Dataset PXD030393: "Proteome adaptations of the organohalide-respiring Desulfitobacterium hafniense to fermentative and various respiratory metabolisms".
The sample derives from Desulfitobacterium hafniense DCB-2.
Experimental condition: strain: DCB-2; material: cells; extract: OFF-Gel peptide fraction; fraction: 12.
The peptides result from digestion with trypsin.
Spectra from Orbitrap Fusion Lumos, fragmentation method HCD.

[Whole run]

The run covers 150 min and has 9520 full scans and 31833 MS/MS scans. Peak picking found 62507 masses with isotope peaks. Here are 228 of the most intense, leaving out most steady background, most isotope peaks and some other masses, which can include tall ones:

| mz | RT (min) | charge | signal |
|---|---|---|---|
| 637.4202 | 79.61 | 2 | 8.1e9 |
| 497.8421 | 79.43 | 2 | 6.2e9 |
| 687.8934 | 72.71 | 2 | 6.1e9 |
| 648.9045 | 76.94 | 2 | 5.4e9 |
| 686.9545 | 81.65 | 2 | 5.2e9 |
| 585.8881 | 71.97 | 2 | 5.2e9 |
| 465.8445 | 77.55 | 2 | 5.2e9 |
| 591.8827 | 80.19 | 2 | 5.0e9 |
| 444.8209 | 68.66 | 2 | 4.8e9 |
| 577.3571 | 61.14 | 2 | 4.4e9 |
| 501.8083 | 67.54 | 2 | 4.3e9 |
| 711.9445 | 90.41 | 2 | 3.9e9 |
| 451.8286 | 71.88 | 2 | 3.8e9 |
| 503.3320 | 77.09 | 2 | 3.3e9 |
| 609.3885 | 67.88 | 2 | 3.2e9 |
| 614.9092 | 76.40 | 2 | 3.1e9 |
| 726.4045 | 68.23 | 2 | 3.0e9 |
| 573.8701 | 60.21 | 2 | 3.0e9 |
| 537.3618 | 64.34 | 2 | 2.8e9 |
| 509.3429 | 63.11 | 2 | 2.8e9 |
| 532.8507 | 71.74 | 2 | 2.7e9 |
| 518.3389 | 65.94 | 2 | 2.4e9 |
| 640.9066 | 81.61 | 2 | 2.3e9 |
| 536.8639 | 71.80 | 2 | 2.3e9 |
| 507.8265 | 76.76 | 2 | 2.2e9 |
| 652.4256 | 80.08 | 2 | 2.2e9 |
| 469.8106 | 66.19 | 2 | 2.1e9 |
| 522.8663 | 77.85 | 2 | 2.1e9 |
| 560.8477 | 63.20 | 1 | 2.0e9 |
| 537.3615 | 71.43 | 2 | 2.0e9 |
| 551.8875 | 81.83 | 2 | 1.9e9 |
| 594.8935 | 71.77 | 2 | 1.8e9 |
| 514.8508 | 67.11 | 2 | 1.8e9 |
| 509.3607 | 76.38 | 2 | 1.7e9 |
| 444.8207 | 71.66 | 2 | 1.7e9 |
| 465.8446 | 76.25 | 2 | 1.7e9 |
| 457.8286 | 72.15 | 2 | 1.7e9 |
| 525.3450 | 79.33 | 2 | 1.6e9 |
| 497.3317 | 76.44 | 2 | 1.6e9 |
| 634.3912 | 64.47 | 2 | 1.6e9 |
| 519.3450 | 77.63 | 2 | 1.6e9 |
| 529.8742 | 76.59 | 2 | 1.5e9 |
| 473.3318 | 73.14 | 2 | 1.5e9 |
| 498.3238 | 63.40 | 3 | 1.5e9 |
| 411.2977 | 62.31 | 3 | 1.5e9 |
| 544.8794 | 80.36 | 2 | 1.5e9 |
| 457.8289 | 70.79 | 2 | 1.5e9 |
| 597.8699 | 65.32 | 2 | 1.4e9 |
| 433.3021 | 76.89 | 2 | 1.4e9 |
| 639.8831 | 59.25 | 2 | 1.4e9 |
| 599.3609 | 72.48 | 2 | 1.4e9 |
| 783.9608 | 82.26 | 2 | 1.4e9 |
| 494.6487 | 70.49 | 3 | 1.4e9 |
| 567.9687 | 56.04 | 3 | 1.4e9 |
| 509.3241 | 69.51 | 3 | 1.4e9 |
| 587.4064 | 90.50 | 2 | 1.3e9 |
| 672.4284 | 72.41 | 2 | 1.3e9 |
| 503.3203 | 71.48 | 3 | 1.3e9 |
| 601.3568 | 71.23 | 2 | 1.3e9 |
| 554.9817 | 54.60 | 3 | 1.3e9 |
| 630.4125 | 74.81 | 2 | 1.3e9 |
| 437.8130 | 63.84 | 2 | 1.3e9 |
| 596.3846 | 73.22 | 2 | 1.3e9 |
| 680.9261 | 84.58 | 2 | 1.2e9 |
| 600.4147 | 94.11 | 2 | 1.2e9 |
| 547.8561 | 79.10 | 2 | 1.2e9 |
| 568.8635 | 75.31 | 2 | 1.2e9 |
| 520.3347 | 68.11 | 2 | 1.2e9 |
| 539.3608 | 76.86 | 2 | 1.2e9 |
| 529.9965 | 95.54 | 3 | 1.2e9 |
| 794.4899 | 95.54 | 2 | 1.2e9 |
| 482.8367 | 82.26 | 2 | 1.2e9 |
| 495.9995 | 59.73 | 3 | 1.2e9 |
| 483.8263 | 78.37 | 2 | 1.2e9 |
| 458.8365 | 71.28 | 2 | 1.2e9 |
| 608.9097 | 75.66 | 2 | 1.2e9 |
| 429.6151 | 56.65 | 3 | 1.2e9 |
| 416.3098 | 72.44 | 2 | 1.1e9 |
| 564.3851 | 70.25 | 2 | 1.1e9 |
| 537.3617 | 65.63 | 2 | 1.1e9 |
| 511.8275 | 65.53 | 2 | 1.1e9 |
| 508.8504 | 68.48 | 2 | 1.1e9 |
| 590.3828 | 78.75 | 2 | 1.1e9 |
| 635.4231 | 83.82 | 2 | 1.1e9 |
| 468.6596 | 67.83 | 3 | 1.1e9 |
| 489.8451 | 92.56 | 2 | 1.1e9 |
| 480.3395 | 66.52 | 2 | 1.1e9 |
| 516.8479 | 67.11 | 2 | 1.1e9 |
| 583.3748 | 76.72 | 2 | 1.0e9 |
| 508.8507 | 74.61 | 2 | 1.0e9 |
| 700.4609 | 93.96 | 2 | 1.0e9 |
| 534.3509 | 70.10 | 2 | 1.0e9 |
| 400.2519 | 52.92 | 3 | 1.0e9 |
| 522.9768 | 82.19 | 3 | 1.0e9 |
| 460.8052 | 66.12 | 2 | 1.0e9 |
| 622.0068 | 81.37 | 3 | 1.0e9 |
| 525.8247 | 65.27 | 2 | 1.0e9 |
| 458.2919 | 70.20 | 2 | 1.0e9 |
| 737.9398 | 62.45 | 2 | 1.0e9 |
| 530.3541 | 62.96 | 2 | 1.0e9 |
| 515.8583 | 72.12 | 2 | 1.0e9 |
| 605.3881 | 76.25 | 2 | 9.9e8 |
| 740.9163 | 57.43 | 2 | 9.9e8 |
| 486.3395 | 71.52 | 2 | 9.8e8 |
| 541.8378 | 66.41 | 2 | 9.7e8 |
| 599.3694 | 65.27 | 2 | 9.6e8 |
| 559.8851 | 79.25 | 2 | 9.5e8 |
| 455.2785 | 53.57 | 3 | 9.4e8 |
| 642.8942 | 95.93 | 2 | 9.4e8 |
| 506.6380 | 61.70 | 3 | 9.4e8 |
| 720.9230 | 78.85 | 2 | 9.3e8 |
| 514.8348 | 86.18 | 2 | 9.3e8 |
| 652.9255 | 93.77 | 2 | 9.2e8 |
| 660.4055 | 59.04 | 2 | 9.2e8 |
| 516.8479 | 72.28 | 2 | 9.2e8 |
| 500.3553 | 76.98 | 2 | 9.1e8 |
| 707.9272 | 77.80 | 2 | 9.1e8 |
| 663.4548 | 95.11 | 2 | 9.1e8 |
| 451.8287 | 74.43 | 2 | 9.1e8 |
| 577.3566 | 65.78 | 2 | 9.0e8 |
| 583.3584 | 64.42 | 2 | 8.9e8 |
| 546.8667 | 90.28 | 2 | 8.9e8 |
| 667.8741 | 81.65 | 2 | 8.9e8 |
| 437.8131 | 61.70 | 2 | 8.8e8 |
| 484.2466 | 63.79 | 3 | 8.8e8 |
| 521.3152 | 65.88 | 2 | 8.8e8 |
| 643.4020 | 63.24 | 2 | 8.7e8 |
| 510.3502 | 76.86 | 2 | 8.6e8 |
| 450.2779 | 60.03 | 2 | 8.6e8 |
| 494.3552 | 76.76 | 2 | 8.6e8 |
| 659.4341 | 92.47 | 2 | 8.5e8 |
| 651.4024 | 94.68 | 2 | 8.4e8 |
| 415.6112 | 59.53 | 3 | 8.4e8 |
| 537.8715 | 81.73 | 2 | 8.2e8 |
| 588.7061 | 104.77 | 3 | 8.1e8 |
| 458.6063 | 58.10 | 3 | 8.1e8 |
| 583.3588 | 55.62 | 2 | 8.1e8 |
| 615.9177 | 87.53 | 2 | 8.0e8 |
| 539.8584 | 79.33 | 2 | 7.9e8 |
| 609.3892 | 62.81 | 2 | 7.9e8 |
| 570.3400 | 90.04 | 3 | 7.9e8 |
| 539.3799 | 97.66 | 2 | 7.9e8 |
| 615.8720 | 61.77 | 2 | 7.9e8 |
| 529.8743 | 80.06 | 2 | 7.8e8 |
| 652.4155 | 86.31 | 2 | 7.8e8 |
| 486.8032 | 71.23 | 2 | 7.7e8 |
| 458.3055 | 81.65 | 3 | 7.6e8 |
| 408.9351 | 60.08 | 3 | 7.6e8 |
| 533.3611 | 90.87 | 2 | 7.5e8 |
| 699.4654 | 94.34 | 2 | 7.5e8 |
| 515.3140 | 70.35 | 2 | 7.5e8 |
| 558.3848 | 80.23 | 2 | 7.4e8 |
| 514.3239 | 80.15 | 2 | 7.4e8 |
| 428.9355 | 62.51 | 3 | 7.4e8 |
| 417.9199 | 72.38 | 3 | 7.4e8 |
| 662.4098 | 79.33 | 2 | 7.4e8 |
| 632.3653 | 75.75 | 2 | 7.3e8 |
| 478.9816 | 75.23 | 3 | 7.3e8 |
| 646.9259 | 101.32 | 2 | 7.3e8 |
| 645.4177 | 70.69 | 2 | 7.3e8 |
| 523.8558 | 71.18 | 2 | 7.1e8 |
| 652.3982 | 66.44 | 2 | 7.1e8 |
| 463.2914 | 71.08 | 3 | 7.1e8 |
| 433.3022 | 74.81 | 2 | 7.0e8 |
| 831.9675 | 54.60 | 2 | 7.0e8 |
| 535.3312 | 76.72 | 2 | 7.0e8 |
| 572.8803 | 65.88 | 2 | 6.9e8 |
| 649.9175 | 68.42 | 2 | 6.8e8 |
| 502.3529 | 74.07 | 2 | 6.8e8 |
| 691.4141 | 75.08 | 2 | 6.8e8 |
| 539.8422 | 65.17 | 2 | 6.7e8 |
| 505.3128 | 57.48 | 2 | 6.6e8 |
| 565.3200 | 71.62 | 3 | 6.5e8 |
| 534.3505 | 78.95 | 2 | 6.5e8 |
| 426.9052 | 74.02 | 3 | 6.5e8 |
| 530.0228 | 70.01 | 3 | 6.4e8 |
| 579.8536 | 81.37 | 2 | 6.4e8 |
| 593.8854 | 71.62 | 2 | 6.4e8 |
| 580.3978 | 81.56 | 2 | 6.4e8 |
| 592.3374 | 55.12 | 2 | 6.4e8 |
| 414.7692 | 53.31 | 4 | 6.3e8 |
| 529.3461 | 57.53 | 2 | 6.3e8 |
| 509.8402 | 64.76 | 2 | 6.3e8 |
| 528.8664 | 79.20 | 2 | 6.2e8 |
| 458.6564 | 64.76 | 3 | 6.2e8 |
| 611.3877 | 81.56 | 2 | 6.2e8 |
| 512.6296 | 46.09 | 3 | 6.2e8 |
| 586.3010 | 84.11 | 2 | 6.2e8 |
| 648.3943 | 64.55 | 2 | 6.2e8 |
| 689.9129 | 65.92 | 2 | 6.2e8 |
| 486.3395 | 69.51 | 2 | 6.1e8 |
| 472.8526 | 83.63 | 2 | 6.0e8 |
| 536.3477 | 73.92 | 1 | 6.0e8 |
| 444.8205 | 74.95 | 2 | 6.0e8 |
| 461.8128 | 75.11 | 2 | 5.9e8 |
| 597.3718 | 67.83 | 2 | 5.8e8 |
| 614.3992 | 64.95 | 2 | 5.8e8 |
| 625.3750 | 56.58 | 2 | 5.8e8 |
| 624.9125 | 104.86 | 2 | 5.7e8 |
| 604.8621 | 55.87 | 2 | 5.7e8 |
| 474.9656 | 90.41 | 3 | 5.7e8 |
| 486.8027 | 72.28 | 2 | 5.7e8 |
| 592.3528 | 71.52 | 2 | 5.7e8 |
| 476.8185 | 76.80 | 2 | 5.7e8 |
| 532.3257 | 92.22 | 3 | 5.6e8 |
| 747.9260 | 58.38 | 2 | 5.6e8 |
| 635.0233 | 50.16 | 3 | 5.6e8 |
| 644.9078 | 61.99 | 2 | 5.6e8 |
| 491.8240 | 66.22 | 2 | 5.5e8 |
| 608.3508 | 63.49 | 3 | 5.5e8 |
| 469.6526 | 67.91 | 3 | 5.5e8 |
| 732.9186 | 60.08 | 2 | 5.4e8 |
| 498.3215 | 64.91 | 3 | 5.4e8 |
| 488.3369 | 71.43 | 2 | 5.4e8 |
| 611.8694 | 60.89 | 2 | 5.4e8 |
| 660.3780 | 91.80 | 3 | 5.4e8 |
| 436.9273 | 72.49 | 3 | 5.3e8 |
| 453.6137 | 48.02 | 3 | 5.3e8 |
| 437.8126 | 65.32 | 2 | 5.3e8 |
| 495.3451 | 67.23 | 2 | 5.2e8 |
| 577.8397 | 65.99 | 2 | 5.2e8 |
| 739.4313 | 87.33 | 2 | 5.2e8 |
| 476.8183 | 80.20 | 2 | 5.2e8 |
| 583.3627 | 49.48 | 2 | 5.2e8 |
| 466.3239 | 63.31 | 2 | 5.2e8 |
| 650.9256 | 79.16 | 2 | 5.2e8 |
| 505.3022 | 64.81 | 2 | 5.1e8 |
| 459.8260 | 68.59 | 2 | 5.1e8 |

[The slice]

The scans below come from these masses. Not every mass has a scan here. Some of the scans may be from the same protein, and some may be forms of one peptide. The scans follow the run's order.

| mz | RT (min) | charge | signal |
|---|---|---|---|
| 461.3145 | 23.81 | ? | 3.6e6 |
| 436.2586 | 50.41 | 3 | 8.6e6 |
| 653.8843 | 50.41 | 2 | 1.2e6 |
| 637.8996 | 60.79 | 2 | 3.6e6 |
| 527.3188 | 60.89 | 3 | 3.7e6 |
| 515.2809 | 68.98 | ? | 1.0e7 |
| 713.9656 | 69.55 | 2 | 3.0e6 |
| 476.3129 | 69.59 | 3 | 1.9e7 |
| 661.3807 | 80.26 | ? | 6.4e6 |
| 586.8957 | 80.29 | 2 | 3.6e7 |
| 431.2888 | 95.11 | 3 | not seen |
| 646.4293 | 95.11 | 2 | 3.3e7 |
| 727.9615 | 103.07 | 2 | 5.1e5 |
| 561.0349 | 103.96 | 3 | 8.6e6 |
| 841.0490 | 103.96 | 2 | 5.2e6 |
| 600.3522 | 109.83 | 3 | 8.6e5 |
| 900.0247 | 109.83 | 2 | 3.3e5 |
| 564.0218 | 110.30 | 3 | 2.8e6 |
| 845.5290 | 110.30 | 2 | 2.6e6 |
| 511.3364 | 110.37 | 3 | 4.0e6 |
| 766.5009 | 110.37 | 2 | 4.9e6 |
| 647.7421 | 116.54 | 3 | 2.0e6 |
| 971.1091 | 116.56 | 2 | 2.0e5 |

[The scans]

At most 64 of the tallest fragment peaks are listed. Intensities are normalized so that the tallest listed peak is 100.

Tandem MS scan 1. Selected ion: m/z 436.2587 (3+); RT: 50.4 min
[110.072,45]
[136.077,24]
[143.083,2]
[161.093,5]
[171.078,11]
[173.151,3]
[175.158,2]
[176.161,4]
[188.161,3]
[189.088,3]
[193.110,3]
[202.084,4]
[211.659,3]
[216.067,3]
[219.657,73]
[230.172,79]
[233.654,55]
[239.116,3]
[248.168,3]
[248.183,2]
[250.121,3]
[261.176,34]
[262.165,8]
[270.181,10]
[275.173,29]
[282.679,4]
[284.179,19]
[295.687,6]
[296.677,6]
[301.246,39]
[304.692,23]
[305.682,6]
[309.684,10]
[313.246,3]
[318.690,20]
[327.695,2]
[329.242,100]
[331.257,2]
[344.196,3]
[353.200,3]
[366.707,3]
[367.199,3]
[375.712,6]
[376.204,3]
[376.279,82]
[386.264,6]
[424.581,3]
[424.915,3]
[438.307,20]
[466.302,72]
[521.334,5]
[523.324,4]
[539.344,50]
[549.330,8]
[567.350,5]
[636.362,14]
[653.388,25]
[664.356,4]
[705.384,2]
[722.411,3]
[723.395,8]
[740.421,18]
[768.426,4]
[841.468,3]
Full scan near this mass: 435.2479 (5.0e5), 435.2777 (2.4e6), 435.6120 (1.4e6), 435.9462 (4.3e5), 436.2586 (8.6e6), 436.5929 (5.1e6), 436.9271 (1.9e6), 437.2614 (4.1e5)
Ion assignments: y1 at 376.279, y2 at 539.344, y3 at 653.388, y4 at 740.421, y5 at 841.468, b1 at 329.242, b2 at 466.302, b2 2+ at 233.654, b3 at 567.350, b3 2+ at 284.179, b4 2+ at 327.695, b5 at 768.426, y2-H2O at 521.334, y4-H2O at 722.411, y4-NH3 at 723.395, b3-H2O 2+ at 275.173, b4-H2O 2+ at 318.690, b5-H2O 2+ at 375.712, b5-NH3 2+ at 376.204, a1 at 301.246, a2 at 438.307, internal TS-CO at 161.093, internal TS-H2O at 171.078, internal TS at 189.088, internal SN at 202.084, internal HT at 239.116, immonium H at 110.072, immonium Y at 136.077, cleaved tag at 230.172
Suggested sequence: (tmt)-VHTSNYK(tmt)
Confidence in the match: very strong
Other contenders: none

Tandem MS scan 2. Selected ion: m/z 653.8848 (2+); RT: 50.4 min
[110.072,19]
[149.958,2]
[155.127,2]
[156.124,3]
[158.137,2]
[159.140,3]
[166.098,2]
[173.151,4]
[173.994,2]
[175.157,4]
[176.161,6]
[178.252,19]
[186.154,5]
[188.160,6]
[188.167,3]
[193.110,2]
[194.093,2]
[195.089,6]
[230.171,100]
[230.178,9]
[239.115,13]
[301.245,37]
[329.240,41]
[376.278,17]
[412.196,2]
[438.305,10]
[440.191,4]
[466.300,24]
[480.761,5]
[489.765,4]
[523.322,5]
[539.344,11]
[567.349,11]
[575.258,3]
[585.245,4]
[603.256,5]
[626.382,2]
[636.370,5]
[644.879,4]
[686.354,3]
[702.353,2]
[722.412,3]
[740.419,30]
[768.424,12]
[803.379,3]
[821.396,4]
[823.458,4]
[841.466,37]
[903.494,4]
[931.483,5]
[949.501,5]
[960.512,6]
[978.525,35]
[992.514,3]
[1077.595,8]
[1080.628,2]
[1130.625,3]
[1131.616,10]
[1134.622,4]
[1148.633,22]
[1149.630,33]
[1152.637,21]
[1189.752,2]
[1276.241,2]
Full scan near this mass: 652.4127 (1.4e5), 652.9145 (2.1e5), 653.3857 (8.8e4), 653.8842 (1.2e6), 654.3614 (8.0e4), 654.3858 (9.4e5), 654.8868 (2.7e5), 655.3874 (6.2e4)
Same neutral mass as scan 1, in a different charge state and at about the same time. Shared peaks include that scan's b1, b2, b3, b5, y1, y2, y4 and y5.
Ion assignments: y1 at 376.278, y2 at 539.344, y4 at 740.419, y5 at 841.466, y6 at 978.525, y6 2+ at 489.765, b1 at 329.240, b2 at 466.300, b3 at 567.349, b5 at 768.424, b6 at 931.483, y4-H2O at 722.412, y5-H2O at 823.458, y6-H2O at 960.512, y6-H2O 2+ at 480.761, b4-H2O at 636.370, a1 at 301.245, a2 at 438.305, a6 at 903.494, precursor-H2O 2+ at 644.879, internal HT at 239.115, internal HTSN at 440.191, immonium H at 110.072, cleaved tag at 230.171
Suggested sequence: (tmt)-VHTSNYK(tmt)
Confidence in the match: very strong
Other contenders: none

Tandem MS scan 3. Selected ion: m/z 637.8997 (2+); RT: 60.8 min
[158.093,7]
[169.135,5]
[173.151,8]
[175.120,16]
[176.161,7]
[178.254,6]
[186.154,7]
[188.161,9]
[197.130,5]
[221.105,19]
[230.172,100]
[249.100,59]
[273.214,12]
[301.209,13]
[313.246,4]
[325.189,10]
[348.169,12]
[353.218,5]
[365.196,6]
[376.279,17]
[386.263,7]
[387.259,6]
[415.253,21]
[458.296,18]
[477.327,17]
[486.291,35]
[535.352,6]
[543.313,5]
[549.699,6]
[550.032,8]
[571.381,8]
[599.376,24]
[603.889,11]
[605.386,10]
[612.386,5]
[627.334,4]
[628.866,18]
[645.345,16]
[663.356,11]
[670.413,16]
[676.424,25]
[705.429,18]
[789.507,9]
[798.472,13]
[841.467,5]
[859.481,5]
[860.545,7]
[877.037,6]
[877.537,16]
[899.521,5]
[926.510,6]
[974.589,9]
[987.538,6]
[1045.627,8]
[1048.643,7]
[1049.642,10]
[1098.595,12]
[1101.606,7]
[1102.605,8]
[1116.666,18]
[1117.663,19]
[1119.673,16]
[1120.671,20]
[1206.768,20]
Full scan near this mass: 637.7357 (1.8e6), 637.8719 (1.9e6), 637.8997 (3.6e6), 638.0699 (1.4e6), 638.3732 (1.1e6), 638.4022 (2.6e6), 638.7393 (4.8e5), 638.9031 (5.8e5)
Ion assignments: y1 at 376.279, y2 at 477.327, y3 at 605.386, y4 at 676.424, y5 at 789.507, y6 at 860.545, y7 at 974.589, b1 at 301.209, b2 at 415.253, b3 at 486.291, b4 at 599.376, b5 at 670.413, b6 at 798.472, b7 at 899.521, a1 at 273.214, a2 at 387.259, a3 at 458.296, a4 at 571.381, cleaved tag at 230.172
Suggested sequence: (tmt)-ANAIAQTK(tmt)
Confidence in the match: very strong
Other contenders: none

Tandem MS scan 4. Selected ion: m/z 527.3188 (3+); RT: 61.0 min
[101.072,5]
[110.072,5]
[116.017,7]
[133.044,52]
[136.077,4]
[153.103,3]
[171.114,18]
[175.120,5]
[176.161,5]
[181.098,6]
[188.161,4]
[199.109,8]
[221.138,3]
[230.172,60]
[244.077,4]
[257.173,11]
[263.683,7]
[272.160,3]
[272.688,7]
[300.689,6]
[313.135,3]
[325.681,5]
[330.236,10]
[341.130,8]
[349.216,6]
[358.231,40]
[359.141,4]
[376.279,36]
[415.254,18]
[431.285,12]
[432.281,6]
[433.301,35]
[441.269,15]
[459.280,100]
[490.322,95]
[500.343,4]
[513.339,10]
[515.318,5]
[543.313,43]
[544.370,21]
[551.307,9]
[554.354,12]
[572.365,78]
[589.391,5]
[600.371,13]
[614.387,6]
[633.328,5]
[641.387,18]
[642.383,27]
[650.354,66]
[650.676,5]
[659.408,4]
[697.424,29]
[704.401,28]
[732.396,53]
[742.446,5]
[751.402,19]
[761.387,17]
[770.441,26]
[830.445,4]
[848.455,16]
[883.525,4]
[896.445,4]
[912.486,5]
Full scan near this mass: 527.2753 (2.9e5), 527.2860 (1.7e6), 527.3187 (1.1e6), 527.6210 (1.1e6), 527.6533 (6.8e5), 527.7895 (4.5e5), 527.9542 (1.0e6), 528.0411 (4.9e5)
Ion assignments: y1 at 376.279, y2 at 513.339, y2 2+ at 257.173, y3 at 600.371, y3 2+ at 300.689, y4 at 697.424, y4 2+ at 349.216, b1 at 358.231, b2 at 415.254, b3 at 543.313, b4 at 642.383, b5 at 770.441, b6 at 883.525, a1 at 330.236, a3 at 515.318, a4 at 614.387, a5 at 742.446, immonium Q at 101.072, immonium H at 110.072, cleaved tag at 230.172
Suggested sequence: (tmt)-QGQVQLPSHK(tmt)
Confidence in the match: very strong
Other contenders: none

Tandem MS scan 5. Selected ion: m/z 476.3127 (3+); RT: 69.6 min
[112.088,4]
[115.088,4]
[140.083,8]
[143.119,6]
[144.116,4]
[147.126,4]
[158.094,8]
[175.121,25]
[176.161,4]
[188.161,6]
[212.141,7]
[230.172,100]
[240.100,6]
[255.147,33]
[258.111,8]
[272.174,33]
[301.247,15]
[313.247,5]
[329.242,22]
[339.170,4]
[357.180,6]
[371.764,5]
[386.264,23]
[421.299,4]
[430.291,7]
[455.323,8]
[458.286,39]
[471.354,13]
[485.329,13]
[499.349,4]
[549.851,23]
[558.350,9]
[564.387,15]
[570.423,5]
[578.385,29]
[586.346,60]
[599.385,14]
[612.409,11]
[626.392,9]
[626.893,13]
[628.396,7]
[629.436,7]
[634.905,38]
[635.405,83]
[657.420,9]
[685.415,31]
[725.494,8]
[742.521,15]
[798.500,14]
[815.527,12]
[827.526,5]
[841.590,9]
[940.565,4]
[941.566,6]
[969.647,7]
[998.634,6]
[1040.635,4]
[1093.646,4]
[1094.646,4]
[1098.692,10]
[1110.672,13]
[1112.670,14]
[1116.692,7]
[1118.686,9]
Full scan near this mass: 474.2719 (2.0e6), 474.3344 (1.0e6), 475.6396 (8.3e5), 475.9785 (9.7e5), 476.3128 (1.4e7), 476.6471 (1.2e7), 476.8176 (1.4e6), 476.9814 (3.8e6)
Ion assignments: y1 at 175.121, y2 at 272.174, y3 at 629.436, y4 at 742.521, y4 2+ at 371.764, y5 at 841.590, y5 2+ at 421.299, y6 at 969.647, y6 2+ at 485.329, y7 at 1098.692, y7 2+ at 549.851, b1 at 329.242, b2 at 458.286, b3 at 586.346, b4 at 685.415, b5 at 798.500, b6 2+ at 578.385, y1-NH3 at 158.094, y2-NH3 at 255.147, y3-NH3 at 612.409, y4-NH3 at 725.494, a1 at 301.247, a2 at 430.291, a3 at 558.350, a4 at 657.420, internal EQ-H2O at 240.100, internal EQ at 258.111, internal EQV-H2O at 339.170, internal EQV at 357.180, internal K(tmt)P at 455.323, internal LK(tmt) at 471.354, internal VLK(tmt) at 570.423, immonium R-NH3 at 112.088, cleaved tag at 230.172
Suggested sequence: (tmt)-VEQVLK(tmt)PR
Confidence in the match: very strong
Other contenders: none

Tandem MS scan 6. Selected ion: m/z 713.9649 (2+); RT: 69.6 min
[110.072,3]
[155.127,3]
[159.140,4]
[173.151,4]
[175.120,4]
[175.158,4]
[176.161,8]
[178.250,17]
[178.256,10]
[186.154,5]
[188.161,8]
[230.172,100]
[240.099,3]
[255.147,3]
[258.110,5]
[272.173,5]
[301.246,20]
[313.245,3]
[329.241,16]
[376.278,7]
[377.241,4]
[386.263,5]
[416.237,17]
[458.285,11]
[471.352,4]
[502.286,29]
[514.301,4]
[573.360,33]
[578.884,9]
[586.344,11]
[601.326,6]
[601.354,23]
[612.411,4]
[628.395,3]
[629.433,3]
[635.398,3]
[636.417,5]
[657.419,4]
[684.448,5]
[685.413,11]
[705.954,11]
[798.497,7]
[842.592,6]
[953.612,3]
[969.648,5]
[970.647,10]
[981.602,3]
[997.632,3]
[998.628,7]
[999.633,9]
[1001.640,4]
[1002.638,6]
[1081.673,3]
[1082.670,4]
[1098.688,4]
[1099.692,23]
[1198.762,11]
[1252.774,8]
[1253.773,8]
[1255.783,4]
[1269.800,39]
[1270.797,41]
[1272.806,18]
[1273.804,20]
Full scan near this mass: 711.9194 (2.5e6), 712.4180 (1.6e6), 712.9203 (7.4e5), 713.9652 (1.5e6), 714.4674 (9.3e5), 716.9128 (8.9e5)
Same neutral mass as scan 5, in a different charge state and at about the same time. The peaks in common include scan 5's b3, b4, b5, y1, y2, y3, y6 and y7.
Ion assignments: y1 at 175.120, y2 at 272.173, y3 at 629.433, y6 at 969.648, y7 at 1098.688, b1 at 329.241, b2 at 458.285, b3 at 586.344, b4 at 685.413, b5 at 798.497, y2-NH3 at 255.147, y3-NH3 at 612.411, y7-NH3 at 1081.673, a1 at 301.246, a4 at 657.419, cleaved tag at 230.172, y7-NH3 iso1 at 1082.670
Suggested sequence: (tmt)-VEQVLK(tmt)PR
Confidence in the match: very strong
Other contenders: none

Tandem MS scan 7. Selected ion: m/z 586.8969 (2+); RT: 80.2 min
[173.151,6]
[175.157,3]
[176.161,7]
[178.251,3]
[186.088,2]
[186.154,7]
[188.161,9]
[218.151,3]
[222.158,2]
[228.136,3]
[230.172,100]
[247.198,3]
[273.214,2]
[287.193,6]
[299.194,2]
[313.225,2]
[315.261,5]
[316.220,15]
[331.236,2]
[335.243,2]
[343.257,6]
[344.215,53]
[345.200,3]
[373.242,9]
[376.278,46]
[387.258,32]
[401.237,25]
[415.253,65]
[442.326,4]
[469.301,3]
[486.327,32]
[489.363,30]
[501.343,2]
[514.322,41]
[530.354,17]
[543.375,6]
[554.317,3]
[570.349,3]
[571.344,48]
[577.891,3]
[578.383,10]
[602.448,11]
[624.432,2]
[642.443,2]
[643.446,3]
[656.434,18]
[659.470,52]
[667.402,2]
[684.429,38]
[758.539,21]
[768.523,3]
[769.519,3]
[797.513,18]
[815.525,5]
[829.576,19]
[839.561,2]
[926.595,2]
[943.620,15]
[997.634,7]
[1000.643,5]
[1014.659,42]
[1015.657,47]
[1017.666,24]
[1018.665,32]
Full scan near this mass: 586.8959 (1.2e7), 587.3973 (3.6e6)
Ion assignments: y1 at 376.278, y2 at 489.363, y3 at 602.448, y4 at 659.470, y5 at 758.539, y6 at 829.576, b1 at 344.215, b2 at 415.253, b3 at 514.322, b4 at 571.344, b5 at 684.429, b6 at 797.513, y4-NH3 at 642.443, b4-NH3 at 554.317, b5-NH3 at 667.402, a1 at 316.220, a2 at 387.258, a3 at 486.327, a5 at 656.434, a6 at 769.519, precursor-H2O 2+ at 577.891, precursor-NH3 2+ at 578.383, internal AVG at 228.136, cleaved tag at 230.172
Suggested sequence: (tmt)-NAVGLLK(tmt)
Confidence in the match: very strong
Other contenders: none

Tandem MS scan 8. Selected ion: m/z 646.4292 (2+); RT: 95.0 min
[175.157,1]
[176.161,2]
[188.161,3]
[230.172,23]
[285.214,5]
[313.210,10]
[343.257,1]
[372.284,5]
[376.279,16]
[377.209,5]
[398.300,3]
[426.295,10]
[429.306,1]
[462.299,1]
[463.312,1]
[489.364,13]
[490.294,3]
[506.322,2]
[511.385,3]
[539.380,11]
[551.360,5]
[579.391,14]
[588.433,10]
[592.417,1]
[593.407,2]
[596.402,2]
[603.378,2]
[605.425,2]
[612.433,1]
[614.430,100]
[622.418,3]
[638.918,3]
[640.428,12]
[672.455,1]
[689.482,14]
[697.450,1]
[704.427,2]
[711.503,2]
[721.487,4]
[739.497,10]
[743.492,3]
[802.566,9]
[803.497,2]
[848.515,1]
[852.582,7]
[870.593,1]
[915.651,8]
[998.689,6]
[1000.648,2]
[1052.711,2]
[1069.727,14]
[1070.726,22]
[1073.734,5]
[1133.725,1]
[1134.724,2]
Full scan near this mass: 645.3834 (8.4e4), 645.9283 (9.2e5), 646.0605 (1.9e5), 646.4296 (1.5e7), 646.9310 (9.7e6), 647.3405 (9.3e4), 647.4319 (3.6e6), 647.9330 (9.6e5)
Ion assignments: y1 at 376.279, y2 at 489.364, y3 at 588.433, y4 at 689.482, y5 at 802.566, y6 at 915.651, b1 at 377.209, b2 at 490.294, b3 at 603.378, b4 at 704.427, b5 at 803.497, y4-NH3 at 672.455, b2-CH4SO at 426.295, b3-CH4SO at 539.380, b4-CH4SO at 640.428, b5-CH4SO at 739.497, b6-CH4SO at 852.582, a2 at 462.299, precursor-CH4SO 2+ at 614.430, cleaved tag at 230.172
Suggested sequence: (tmt)-M(ox)LLTVIK(tmt)
Confidence in the match: very strong
Other contenders: none

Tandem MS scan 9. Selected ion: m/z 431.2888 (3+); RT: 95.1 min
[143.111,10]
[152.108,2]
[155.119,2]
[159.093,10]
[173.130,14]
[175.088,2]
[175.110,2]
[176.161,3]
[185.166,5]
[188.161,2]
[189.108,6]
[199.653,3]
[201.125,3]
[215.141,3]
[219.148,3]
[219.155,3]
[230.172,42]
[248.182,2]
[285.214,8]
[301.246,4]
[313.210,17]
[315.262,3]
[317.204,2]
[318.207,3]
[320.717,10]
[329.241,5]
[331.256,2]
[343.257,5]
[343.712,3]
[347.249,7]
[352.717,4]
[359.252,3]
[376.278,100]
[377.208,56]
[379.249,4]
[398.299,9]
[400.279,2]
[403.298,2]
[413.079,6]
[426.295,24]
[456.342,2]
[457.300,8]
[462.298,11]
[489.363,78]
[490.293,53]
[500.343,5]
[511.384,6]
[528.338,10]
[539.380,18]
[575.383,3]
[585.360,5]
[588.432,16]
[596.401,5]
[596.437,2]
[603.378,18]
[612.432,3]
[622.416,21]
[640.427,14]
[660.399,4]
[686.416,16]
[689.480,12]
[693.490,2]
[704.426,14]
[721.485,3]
The same neutral mass as scan 8, in a different charge state and at about the same time. Recurring here: that scan's b1, b2, b3, b4, y1, y2, y3 and y4.
Ion assignments: y1 at 376.278, y2 at 489.363, y3 at 588.432, y4 at 689.480, b1 at 377.208, b2 at 490.293, b3 at 603.378, b4 at 704.426, y1-NH3 at 359.252, b2-CH4SO at 426.295, b3-CH4SO at 539.380, b4-CH4SO at 640.427, b4-H2O at 686.416, a2 at 462.298, a3 at 575.383, internal TV-CO at 173.130, internal TV at 201.125, internal LT at 215.141, cleaved tag at 230.172
Suggested sequence: (tmt)-M(ox)LLTVIK(tmt)
Confidence in the match: very strong
Other contenders: none

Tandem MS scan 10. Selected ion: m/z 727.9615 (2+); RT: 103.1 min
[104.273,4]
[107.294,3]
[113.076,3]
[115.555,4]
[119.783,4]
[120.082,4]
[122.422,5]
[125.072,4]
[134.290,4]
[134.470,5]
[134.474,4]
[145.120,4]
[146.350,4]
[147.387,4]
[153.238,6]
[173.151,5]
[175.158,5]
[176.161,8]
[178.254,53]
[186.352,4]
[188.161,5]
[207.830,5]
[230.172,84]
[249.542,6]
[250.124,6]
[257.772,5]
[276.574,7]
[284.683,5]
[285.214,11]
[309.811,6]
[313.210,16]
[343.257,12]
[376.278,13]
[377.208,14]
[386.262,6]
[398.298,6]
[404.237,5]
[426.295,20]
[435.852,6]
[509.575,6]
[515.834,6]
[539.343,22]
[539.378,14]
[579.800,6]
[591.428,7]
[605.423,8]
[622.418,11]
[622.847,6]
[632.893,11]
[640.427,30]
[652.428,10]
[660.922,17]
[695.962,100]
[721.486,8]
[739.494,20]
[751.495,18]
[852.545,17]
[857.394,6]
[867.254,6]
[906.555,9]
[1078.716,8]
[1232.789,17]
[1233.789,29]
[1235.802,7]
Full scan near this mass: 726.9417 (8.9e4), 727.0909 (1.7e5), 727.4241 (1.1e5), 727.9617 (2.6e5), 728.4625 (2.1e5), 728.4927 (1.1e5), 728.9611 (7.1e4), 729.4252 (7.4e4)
Against scan 9, the neutral mass is about 163.06 Da heavier. The peaks in common include scan 9's b1. Moved by the same mass: scan 9's y1 to 539.343 (y2 here), y2 to 652.428 (y3 here), y3 to 751.495 (y4 here), y4 to 852.545 (y5 here).
Ion assignments: y2 at 539.343, y3 at 652.428, y4 at 751.495, y5 at 852.545, y7 at 1078.716, b1 at 377.208, b2-CH4SO at 426.295, b3-CH4SO at 539.378, b4-CH4SO at 640.427, b5-CH4SO at 739.494, precursor-CH4SO 2+ at 695.962, cleaved tag at 230.172
Suggested sequence: (tmt)-M(ox)LLTVIK(tmt)Y
Confidence in the match: strong
Other contenders: none

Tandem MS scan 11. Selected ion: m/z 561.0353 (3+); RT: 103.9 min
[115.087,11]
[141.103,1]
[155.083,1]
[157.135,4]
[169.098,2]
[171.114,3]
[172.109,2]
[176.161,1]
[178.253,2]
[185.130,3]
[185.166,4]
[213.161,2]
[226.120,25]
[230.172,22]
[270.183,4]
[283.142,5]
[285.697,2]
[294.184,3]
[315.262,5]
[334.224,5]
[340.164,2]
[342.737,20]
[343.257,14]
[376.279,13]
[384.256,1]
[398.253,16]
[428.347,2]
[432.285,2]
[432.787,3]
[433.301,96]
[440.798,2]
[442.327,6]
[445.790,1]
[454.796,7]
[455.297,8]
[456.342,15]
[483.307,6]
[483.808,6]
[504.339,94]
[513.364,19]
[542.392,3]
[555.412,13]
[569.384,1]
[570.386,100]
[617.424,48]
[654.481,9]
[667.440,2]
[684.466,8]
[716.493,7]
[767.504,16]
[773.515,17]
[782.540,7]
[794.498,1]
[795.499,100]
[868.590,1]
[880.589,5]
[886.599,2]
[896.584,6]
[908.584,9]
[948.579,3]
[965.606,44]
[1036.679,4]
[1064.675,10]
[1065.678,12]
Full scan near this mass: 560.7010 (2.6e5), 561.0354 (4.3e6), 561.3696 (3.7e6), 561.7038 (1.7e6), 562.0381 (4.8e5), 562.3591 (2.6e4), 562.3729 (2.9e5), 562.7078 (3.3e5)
Ion assignments: y1 at 376.279, y2 at 433.301, y3 at 504.339, y4 at 617.424, y5 at 716.493, y6 at 773.515, y7 at 886.599, b1 at 343.257, b2 at 456.342, b3 at 513.364, b4 at 570.386, b5 at 667.440, b6 at 795.499, b7 at 908.584, b8 at 965.606, b9 at 1064.675, b8-NH3 at 948.579, a1 at 315.262, a2 at 428.347, a4 at 542.392, a6 at 767.504, a7 at 880.589, a9 at 1036.679, internal GP at 155.083, internal IA-CO at 157.135, internal LG at 171.114, internal IA at 185.130, internal VI-CO at 185.166, internal VI at 213.161, internal PQ at 226.120, internal IGV at 270.183, internal GPQ at 283.142, internal GGPQ at 340.164, cleaved tag at 230.172, b9 iso1 at 1065.678
Suggested sequence: (tmt)-LLGGPQIGVIAGK(tmt)
Confidence in the match: very strong
Other contenders: none

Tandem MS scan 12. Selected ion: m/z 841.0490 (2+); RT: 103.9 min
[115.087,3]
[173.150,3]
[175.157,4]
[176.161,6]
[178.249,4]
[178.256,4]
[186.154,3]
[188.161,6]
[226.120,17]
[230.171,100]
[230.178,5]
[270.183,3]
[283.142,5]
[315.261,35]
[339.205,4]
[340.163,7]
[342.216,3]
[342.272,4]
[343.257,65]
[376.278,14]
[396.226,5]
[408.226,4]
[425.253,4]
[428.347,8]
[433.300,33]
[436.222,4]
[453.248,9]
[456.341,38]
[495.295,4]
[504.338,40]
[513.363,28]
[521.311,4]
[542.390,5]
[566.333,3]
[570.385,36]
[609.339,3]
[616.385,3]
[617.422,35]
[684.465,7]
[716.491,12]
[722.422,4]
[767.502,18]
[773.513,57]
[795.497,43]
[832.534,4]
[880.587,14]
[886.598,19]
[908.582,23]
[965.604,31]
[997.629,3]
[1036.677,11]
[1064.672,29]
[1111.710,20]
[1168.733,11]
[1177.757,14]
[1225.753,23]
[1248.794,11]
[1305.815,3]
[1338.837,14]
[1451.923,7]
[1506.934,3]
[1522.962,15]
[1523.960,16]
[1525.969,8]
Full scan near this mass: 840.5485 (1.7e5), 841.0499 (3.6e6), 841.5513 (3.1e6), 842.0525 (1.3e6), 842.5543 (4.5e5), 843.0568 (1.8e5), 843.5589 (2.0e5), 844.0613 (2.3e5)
The same neutral mass as scan 11, at another charge and at about the same time. Shared peaks include that scan's b9, y1, y2, y3, y4, y5, y6 and y7.
Ion assignments: y1 at 376.278, y2 at 433.300, y3 at 504.338, y4 at 617.422, y5 at 716.491, y6 at 773.513, y7 at 886.598, y9 at 1111.710, y10 at 1168.733, y11 at 1225.753, y12 at 1338.837, b1 at 343.257, b2 at 456.341, b3 at 513.363, b4 at 570.385, b6 at 795.497, b7 at 908.582, b8 at 965.604, b9 at 1064.672, b10 at 1177.757, b11 at 1248.794, b12 at 1305.815, y8-NH3 at 997.629, a1 at 315.261, a2 at 428.347, a4 at 542.390, a6 at 767.502, a7 at 880.587, a9 at 1036.677, precursor-NH3 2+ at 832.534, internal PQ at 226.120, internal IGV at 270.183, internal GPQ at 283.142, internal PQI at 339.205, internal GGPQ at 340.163, internal GPQI at 396.226, internal PQIGV at 495.295, cleaved tag at 230.171
Suggested sequence: (tmt)-LLGGPQIGVIAGK(tmt)
Confidence in the match: very strong
Other contenders: none

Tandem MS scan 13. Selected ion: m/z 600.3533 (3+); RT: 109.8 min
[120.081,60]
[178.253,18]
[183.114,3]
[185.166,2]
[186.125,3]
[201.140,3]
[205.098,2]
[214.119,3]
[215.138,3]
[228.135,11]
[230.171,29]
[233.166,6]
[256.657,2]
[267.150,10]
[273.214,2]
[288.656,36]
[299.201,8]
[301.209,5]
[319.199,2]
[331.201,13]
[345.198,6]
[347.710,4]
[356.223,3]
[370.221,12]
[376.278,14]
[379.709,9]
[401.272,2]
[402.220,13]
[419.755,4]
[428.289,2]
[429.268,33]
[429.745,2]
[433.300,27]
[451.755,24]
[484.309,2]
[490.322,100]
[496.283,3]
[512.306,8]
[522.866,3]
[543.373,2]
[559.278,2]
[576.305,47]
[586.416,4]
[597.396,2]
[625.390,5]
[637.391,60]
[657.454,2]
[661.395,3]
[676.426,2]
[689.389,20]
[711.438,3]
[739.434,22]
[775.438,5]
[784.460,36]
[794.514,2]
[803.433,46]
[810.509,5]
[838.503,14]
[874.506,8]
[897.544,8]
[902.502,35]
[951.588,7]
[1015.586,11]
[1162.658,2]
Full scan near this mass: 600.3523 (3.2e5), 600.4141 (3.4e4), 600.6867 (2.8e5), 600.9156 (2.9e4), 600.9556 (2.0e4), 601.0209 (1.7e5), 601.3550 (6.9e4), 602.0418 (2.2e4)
Ion assignments: y1 at 376.278, y2 at 433.300, y3 at 490.322, y4 at 637.391, y4 2+ at 319.199, y5 at 784.460, y6 at 897.544, b1 at 301.209, b2 at 429.268, b3 at 576.305, b4 at 689.389, b5 at 803.433, b6 at 902.502, b7 at 1015.586, b8 at 1162.658, b3-CH4SO at 512.306, b3-NH3 at 559.278, b4-CH4SO at 625.390, b5-CH4SO at 739.434, b6-CH4SO at 838.503, b7-CH4SO at 951.588, a1 at 273.214, a2 at 401.272, a4 at 661.395, a5 at 775.438, a6 at 874.506, internal NV-CO at 186.125, internal FG at 205.098, internal NV at 214.119, internal IN at 228.135, immonium F at 120.081, cleaved tag at 230.171
Suggested sequence: (tmt)-AQM(ox)INVLFFGGK(tmt)
Confidence in the match: very strong
Other contenders: none

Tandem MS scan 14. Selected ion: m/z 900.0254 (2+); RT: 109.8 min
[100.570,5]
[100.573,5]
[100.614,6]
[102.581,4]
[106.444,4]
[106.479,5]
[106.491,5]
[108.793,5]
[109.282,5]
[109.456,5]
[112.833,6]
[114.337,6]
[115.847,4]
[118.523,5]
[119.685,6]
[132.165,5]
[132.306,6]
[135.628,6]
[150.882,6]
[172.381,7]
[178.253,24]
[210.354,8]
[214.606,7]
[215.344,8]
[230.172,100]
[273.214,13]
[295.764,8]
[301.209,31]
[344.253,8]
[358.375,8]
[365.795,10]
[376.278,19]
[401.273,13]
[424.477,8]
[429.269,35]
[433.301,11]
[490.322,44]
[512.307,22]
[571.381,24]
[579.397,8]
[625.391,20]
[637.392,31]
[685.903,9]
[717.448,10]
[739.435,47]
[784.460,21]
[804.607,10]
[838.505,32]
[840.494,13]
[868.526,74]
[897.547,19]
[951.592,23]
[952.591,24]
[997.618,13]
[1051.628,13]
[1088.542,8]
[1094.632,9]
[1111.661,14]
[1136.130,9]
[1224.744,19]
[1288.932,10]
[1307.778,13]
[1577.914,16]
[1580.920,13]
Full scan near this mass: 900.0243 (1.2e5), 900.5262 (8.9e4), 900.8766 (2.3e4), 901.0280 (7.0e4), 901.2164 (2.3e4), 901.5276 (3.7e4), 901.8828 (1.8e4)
Same neutral mass as scan 13, in a different charge state and at about the same time. Shared peaks include scan 13's b1, b2, y1, y2, y3, y4, y5 and y6.
Ion assignments: y1 at 376.278, y2 at 433.301, y3 at 490.322, y4 at 637.392, y5 at 784.460, y6 at 897.547, b1 at 301.209, b2 at 429.269, b3-CH4SO at 512.307, b4-CH4SO at 625.391, b5-CH4SO at 739.435, b6-CH4SO at 838.505, b7-CH4SO at 951.592, a1 at 273.214, a2 at 401.273, cleaved tag at 230.172, b7-CH4SO iso1 at 952.591
Suggested sequence: (tmt)-AQM(ox)INVLFFGGK(tmt)
Confidence in the match: very strong
Other contenders: none

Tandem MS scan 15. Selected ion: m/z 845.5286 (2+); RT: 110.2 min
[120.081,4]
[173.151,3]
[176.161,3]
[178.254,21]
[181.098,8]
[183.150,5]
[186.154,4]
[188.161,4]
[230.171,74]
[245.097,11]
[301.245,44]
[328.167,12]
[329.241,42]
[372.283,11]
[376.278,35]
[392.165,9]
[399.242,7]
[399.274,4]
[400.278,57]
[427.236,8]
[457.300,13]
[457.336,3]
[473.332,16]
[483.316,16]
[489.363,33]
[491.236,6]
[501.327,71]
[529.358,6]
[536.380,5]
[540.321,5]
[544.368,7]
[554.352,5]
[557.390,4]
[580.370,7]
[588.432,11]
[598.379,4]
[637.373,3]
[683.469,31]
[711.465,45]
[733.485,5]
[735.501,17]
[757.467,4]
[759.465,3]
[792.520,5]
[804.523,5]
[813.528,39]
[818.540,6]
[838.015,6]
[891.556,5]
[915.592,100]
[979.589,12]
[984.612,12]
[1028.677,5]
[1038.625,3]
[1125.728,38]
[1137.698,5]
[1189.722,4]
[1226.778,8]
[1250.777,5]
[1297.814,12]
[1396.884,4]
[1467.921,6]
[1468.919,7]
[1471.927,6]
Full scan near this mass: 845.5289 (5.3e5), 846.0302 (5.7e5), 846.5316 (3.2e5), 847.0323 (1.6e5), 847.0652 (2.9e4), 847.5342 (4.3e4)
Ion assignments: y1 at 376.278, y2 at 489.363, y3 at 588.432, y4 at 735.501, y6 at 979.589, y8 at 1189.722, b1 at 329.241, b2 at 400.278, b3 at 501.327, b4 at 598.379, b5 at 711.465, y5-CH4SO at 818.540, y6-CH4SO at 915.592, y7-CH4SO at 1028.677, y8-CH4SO at 1125.728, y9-CH4SO at 1226.778, y9-NH3 2+ at 637.373, y10-CH4SO at 1297.814, b3-H2O at 483.316, b4-H2O at 580.370, b7-CH4SO at 891.556, b8-CH4SO at 1038.625, b9-CH4SO at 1137.698, b10-CH4SO at 1250.777, a1 at 301.245, a2 at 372.283, a3 at 473.332, a5 at 683.469, precursor-CH4SO 2+ at 813.528, internal PM(ox) at 245.097, internal PM(ox)F at 392.165, internal PM(ox)FV at 491.236, immonium F at 120.081, cleaved tag at 230.171
Suggested sequence: (tmt)-VATPIPM(ox)FVLK(tmt)
Confidence in the match: very strong
Other contenders: none

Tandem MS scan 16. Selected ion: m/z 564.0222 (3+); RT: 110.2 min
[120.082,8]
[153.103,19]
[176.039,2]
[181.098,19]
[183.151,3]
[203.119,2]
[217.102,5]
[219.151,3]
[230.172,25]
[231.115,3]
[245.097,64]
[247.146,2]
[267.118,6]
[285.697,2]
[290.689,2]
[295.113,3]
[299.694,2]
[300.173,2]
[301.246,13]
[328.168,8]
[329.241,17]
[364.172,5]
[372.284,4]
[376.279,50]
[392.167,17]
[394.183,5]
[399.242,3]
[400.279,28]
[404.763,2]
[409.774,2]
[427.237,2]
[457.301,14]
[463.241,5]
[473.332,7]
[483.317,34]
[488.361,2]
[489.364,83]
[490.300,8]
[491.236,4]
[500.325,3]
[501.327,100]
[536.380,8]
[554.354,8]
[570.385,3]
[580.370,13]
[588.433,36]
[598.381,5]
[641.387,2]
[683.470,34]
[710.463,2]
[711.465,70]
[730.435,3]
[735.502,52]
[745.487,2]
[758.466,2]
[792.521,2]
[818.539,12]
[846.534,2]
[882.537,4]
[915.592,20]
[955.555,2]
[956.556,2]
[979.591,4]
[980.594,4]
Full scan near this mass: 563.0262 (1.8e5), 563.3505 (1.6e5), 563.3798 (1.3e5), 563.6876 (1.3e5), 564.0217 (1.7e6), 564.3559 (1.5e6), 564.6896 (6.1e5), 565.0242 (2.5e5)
The same neutral mass as scan 15, in a different charge state and at about the same time. The peaks in common include that scan's b3, b4, b5, y1, y2, y3, y4 and y6.
Ion assignments: y1 at 376.279, y2 at 489.364, y3 at 588.433, y4 at 735.502, y5 at 882.537, y6 at 979.591, y6 2+ at 490.300, b1 at 329.241, b2 at 400.279, b3 at 501.327, b4 at 598.381, b5 at 711.465, b7 at 955.555, y5-CH4SO at 818.539, y6-CH4SO at 915.592, b3-H2O at 483.317, b4-H2O at 580.370, a1 at 301.246, a2 at 372.284, a3 at 473.332, a4 at 570.385, a5 at 683.470, internal PM(ox)-CO at 217.102, internal FV-CO at 219.151, internal PM(ox) at 245.097, internal FV at 247.146, internal M(ox)F-CO at 267.118, internal M(ox)F at 295.113, internal PM(ox)F at 392.167, internal M(ox)FV at 394.183, internal PM(ox)FV at 491.236, immonium F at 120.082, cleaved tag at 230.172, b7 iso1 at 956.556, y6 iso1 at 980.594
Suggested sequence: (tmt)-VATPIPM(ox)FVLK(tmt)
Confidence in the match: very strong
Other contenders: none

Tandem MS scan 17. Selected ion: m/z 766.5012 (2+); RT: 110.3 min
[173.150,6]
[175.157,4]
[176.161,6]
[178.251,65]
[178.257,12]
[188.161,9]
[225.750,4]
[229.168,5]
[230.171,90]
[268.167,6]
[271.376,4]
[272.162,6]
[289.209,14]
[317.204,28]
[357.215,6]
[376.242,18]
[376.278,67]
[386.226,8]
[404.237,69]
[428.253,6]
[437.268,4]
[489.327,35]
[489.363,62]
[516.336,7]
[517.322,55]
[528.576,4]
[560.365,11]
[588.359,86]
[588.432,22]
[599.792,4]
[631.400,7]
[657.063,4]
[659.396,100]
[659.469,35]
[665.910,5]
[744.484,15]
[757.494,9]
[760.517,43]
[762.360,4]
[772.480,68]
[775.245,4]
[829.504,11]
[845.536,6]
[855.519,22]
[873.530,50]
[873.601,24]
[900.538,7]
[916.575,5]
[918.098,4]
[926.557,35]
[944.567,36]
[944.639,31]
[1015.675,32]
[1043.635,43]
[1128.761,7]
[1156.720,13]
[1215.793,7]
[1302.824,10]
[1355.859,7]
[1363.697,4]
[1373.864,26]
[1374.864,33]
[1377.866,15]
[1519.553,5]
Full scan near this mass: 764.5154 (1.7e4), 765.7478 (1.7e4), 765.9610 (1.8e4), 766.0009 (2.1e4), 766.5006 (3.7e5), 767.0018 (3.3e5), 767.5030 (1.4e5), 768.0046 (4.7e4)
Ion assignments: y1 at 376.278, y2 at 489.363, y3 at 588.432, y4 at 659.469, y5 at 760.517, y6 at 873.601, y7 at 944.639, y8 at 1015.675, y9 at 1128.761, y10 at 1215.793, b1 at 317.204, b2 at 404.237, b3 at 517.322, b4 at 588.359, b5 at 659.396, b6 at 772.480, b7 at 873.530, b8 at 944.567, b9 at 1043.635, b10 at 1156.720, b2-H2O at 386.226, b7-H2O at 855.519, b8-H2O at 926.557, a1 at 289.209, a2 at 376.242, a3 at 489.327, a4 at 560.365, a5 at 631.400, a6 at 744.484, a7 at 845.536, a8 at 916.575, precursor-H2O 2+ at 757.494, internal SIA at 272.162, internal AALT at 357.215, cleaved tag at 230.171
Suggested sequence: (tmt)-SSIAALTAVLK(tmt)
Confidence in the match: very strong
Other contenders: none

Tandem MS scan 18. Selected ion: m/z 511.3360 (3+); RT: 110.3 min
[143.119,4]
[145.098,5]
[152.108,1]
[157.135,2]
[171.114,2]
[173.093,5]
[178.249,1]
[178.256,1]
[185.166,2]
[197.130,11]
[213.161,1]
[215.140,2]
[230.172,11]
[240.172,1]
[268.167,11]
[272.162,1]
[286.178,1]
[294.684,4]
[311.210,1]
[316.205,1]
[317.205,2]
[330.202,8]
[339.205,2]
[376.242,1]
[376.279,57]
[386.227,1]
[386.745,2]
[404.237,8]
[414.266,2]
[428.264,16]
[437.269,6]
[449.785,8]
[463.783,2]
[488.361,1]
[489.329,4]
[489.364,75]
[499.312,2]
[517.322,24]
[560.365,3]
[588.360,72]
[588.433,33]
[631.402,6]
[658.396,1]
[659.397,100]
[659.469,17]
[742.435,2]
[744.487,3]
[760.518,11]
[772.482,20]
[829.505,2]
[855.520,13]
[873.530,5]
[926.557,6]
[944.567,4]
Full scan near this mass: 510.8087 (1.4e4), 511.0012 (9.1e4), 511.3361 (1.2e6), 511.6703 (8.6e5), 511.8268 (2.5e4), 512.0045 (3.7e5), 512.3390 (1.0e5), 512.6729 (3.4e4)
Same neutral mass as scan 17, at another charge and at about the same time. The peaks in common include scan 17's b6, b7, b8, y1, y2, y3, y4 and y5.
Ion assignments: y1 at 376.279, y2 at 489.364, y3 at 588.433, y4 at 659.469, y5 at 760.518, b1 at 317.205, b2 at 404.237, b3 at 517.322, b4 at 588.360, b5 at 659.397, b6 at 772.482, b7 at 873.530, b8 at 944.567, b2-H2O at 386.227, b3-H2O at 499.312, b7-H2O at 855.520, b8-H2O at 926.557, a2 at 376.242, a3 at 489.329, a4 at 560.365, a5 at 631.402, a6 at 744.487, internal AV-CO at 143.119, internal TA-CO at 145.098, internal AV at 171.114, internal TA at 173.093, internal VL-CO at 185.166, internal LT-H2O at 197.130, internal VL at 213.161, internal LT at 215.140, internal ALT-H2O at 268.167, internal SIA at 272.162, internal ALT at 286.178, cleaved tag at 230.172
Suggested sequence: (tmt)-SSIAALTAVLK(tmt)
Confidence in the match: very strong
Other contenders: none

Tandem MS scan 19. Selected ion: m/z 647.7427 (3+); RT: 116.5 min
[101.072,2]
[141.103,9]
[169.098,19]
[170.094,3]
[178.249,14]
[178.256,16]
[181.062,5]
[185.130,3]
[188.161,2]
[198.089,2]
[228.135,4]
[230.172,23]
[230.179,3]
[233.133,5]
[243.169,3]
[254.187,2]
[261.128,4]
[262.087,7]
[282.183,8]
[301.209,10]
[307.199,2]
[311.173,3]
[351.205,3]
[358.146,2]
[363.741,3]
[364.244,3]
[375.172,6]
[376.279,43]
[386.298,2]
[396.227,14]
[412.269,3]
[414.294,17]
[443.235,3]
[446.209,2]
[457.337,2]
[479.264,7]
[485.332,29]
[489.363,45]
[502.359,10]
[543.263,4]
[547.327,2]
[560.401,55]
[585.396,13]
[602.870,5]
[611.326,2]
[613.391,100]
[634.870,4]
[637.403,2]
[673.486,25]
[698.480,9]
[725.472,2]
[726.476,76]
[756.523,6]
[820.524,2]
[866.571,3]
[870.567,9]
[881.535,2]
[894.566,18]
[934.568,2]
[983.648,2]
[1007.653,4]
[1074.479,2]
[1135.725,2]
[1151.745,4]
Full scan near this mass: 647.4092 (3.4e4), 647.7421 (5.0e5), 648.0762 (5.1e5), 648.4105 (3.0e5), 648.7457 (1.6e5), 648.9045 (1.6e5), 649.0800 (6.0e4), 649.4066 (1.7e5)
Ion assignments: y1 at 376.279, y2 at 489.363, y3 at 560.401, y4 at 673.486, y5 at 820.524, y6 at 934.568, b1 at 301.209, b2 at 414.294, b3 at 485.332, b4 at 613.391, b5 at 726.476, b7 at 894.566, b8 at 1007.653, y5-CH4SO at 756.523, y6-CH4SO at 870.567, y7-CH4SO at 983.648, y9-CH4SO at 1151.745, a2 at 386.298, a3 at 457.337, a4 at 585.396, a5 at 698.480, a7 at 866.571, internal PA-CO at 141.103, internal PA at 169.098, internal LA at 185.130, internal LN at 228.135, internal M(ox)L-CO at 233.133, internal M(ox)L at 261.128, internal NM(ox) at 262.087, internal IPA at 282.183, internal LNM(ox) at 375.172, internal PALN at 396.227, internal ALNM(ox) at 446.209, internal PALNM(ox) at 543.263, immonium Q at 101.072, cleaved tag at 230.172
Suggested sequence: (tmt)-ALAQIPALNM(ox)LALK(tmt)
Confidence in the match: very strong
Other contenders: none

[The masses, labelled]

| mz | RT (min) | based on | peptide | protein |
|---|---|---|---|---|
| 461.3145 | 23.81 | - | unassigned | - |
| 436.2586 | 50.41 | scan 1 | (tmt)-VHTSNYK(tmt) | selA |
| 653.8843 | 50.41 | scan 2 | (tmt)-VHTSNYK(tmt) | selA |
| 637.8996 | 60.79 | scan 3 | (tmt)-ANAIAQTK(tmt) | Sialate O-acetylesterase domain-containing protein (B8FPC0) |
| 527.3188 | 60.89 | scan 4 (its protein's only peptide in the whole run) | (tmt)-QGQVQLPSHK(tmt) | Hydrolase (B8G0E4) (rests on one peptide) |
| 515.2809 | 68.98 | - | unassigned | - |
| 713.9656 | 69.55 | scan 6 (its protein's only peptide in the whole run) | (tmt)-VEQVLK(tmt)PR | Ribonuclease, Rne/Rng family (B8FUS4) (rests on one peptide) |
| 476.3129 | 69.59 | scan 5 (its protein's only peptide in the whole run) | (tmt)-VEQVLK(tmt)PR | Ribonuclease, Rne/Rng family (B8FUS4) (rests on one peptide) |
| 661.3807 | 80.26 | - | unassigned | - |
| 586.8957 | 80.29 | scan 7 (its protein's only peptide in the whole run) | (tmt)-NAVGLLK(tmt) | Antitoxin (B8FUY9) (rests on one peptide) |
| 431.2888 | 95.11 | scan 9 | (tmt)-M(ox)LLTVIK(tmt) | Cupin 2 conserved barrel domain protein (B8FZW4) |
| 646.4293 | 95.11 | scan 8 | (tmt)-M(ox)LLTVIK(tmt) | Cupin 2 conserved barrel domain protein (B8FZW4) |
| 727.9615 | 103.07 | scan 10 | (tmt)-M(ox)LLTVIK(tmt)Y | Cupin 2 conserved barrel domain protein (B8FZW4) |
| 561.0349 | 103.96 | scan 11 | (tmt)-LLGGPQIGVIAGK(tmt) | selA |
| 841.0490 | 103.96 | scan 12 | (tmt)-LLGGPQIGVIAGK(tmt) | selA |
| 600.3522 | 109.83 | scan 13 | (tmt)-AQM(ox)INVLFFGGK(tmt) | Sialate O-acetylesterase domain-containing protein (B8FPC0) |
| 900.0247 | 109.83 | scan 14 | (tmt)-AQM(ox)INVLFFGGK(tmt) | Sialate O-acetylesterase domain-containing protein (B8FPC0) |
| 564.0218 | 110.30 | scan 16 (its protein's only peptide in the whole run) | (tmt)-VATPIPM(ox)FVLK(tmt) | Type IV pilus assembly PilZ (B8FTP8) (rests on one peptide) |
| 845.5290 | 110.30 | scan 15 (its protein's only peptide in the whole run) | (tmt)-VATPIPM(ox)FVLK(tmt) | Type IV pilus assembly PilZ (B8FTP8) (rests on one peptide) |
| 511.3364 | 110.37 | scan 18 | (tmt)-SSIAALTAVLK(tmt) | selA |
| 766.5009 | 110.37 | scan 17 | (tmt)-SSIAALTAVLK(tmt) | selA |
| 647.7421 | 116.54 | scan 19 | (tmt)-ALAQIPALNM(ox)LALK(tmt) | selA |
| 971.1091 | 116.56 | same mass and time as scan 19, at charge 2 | (tmt)-ALAQIPALNM(ox)LALK(tmt) | selA |

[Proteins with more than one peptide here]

- Scans 1, 2, 11, 12, 17, 18 and 19: 4 peptides of L-seryl-tRNA(Sec) selenium transferase (selA, B8FUK2). These scans cover residues 236-242, 307-319, 340-350 and 358-371 of its 476 residues.
- Scans 3, 13 and 14: 2 peptides of Sialate O-acetylesterase domain-containing protein (Dhaf_1596, B8FPC0). These scans cover residues 96-103 and 255-266 of its 281 residues.
- Scans 8, 9 and 10: 2 peptides of Cupin 2 conserved barrel domain protein (Dhaf_1128, B8FZW4). These scans cover residues 104-111 of its 111 residues.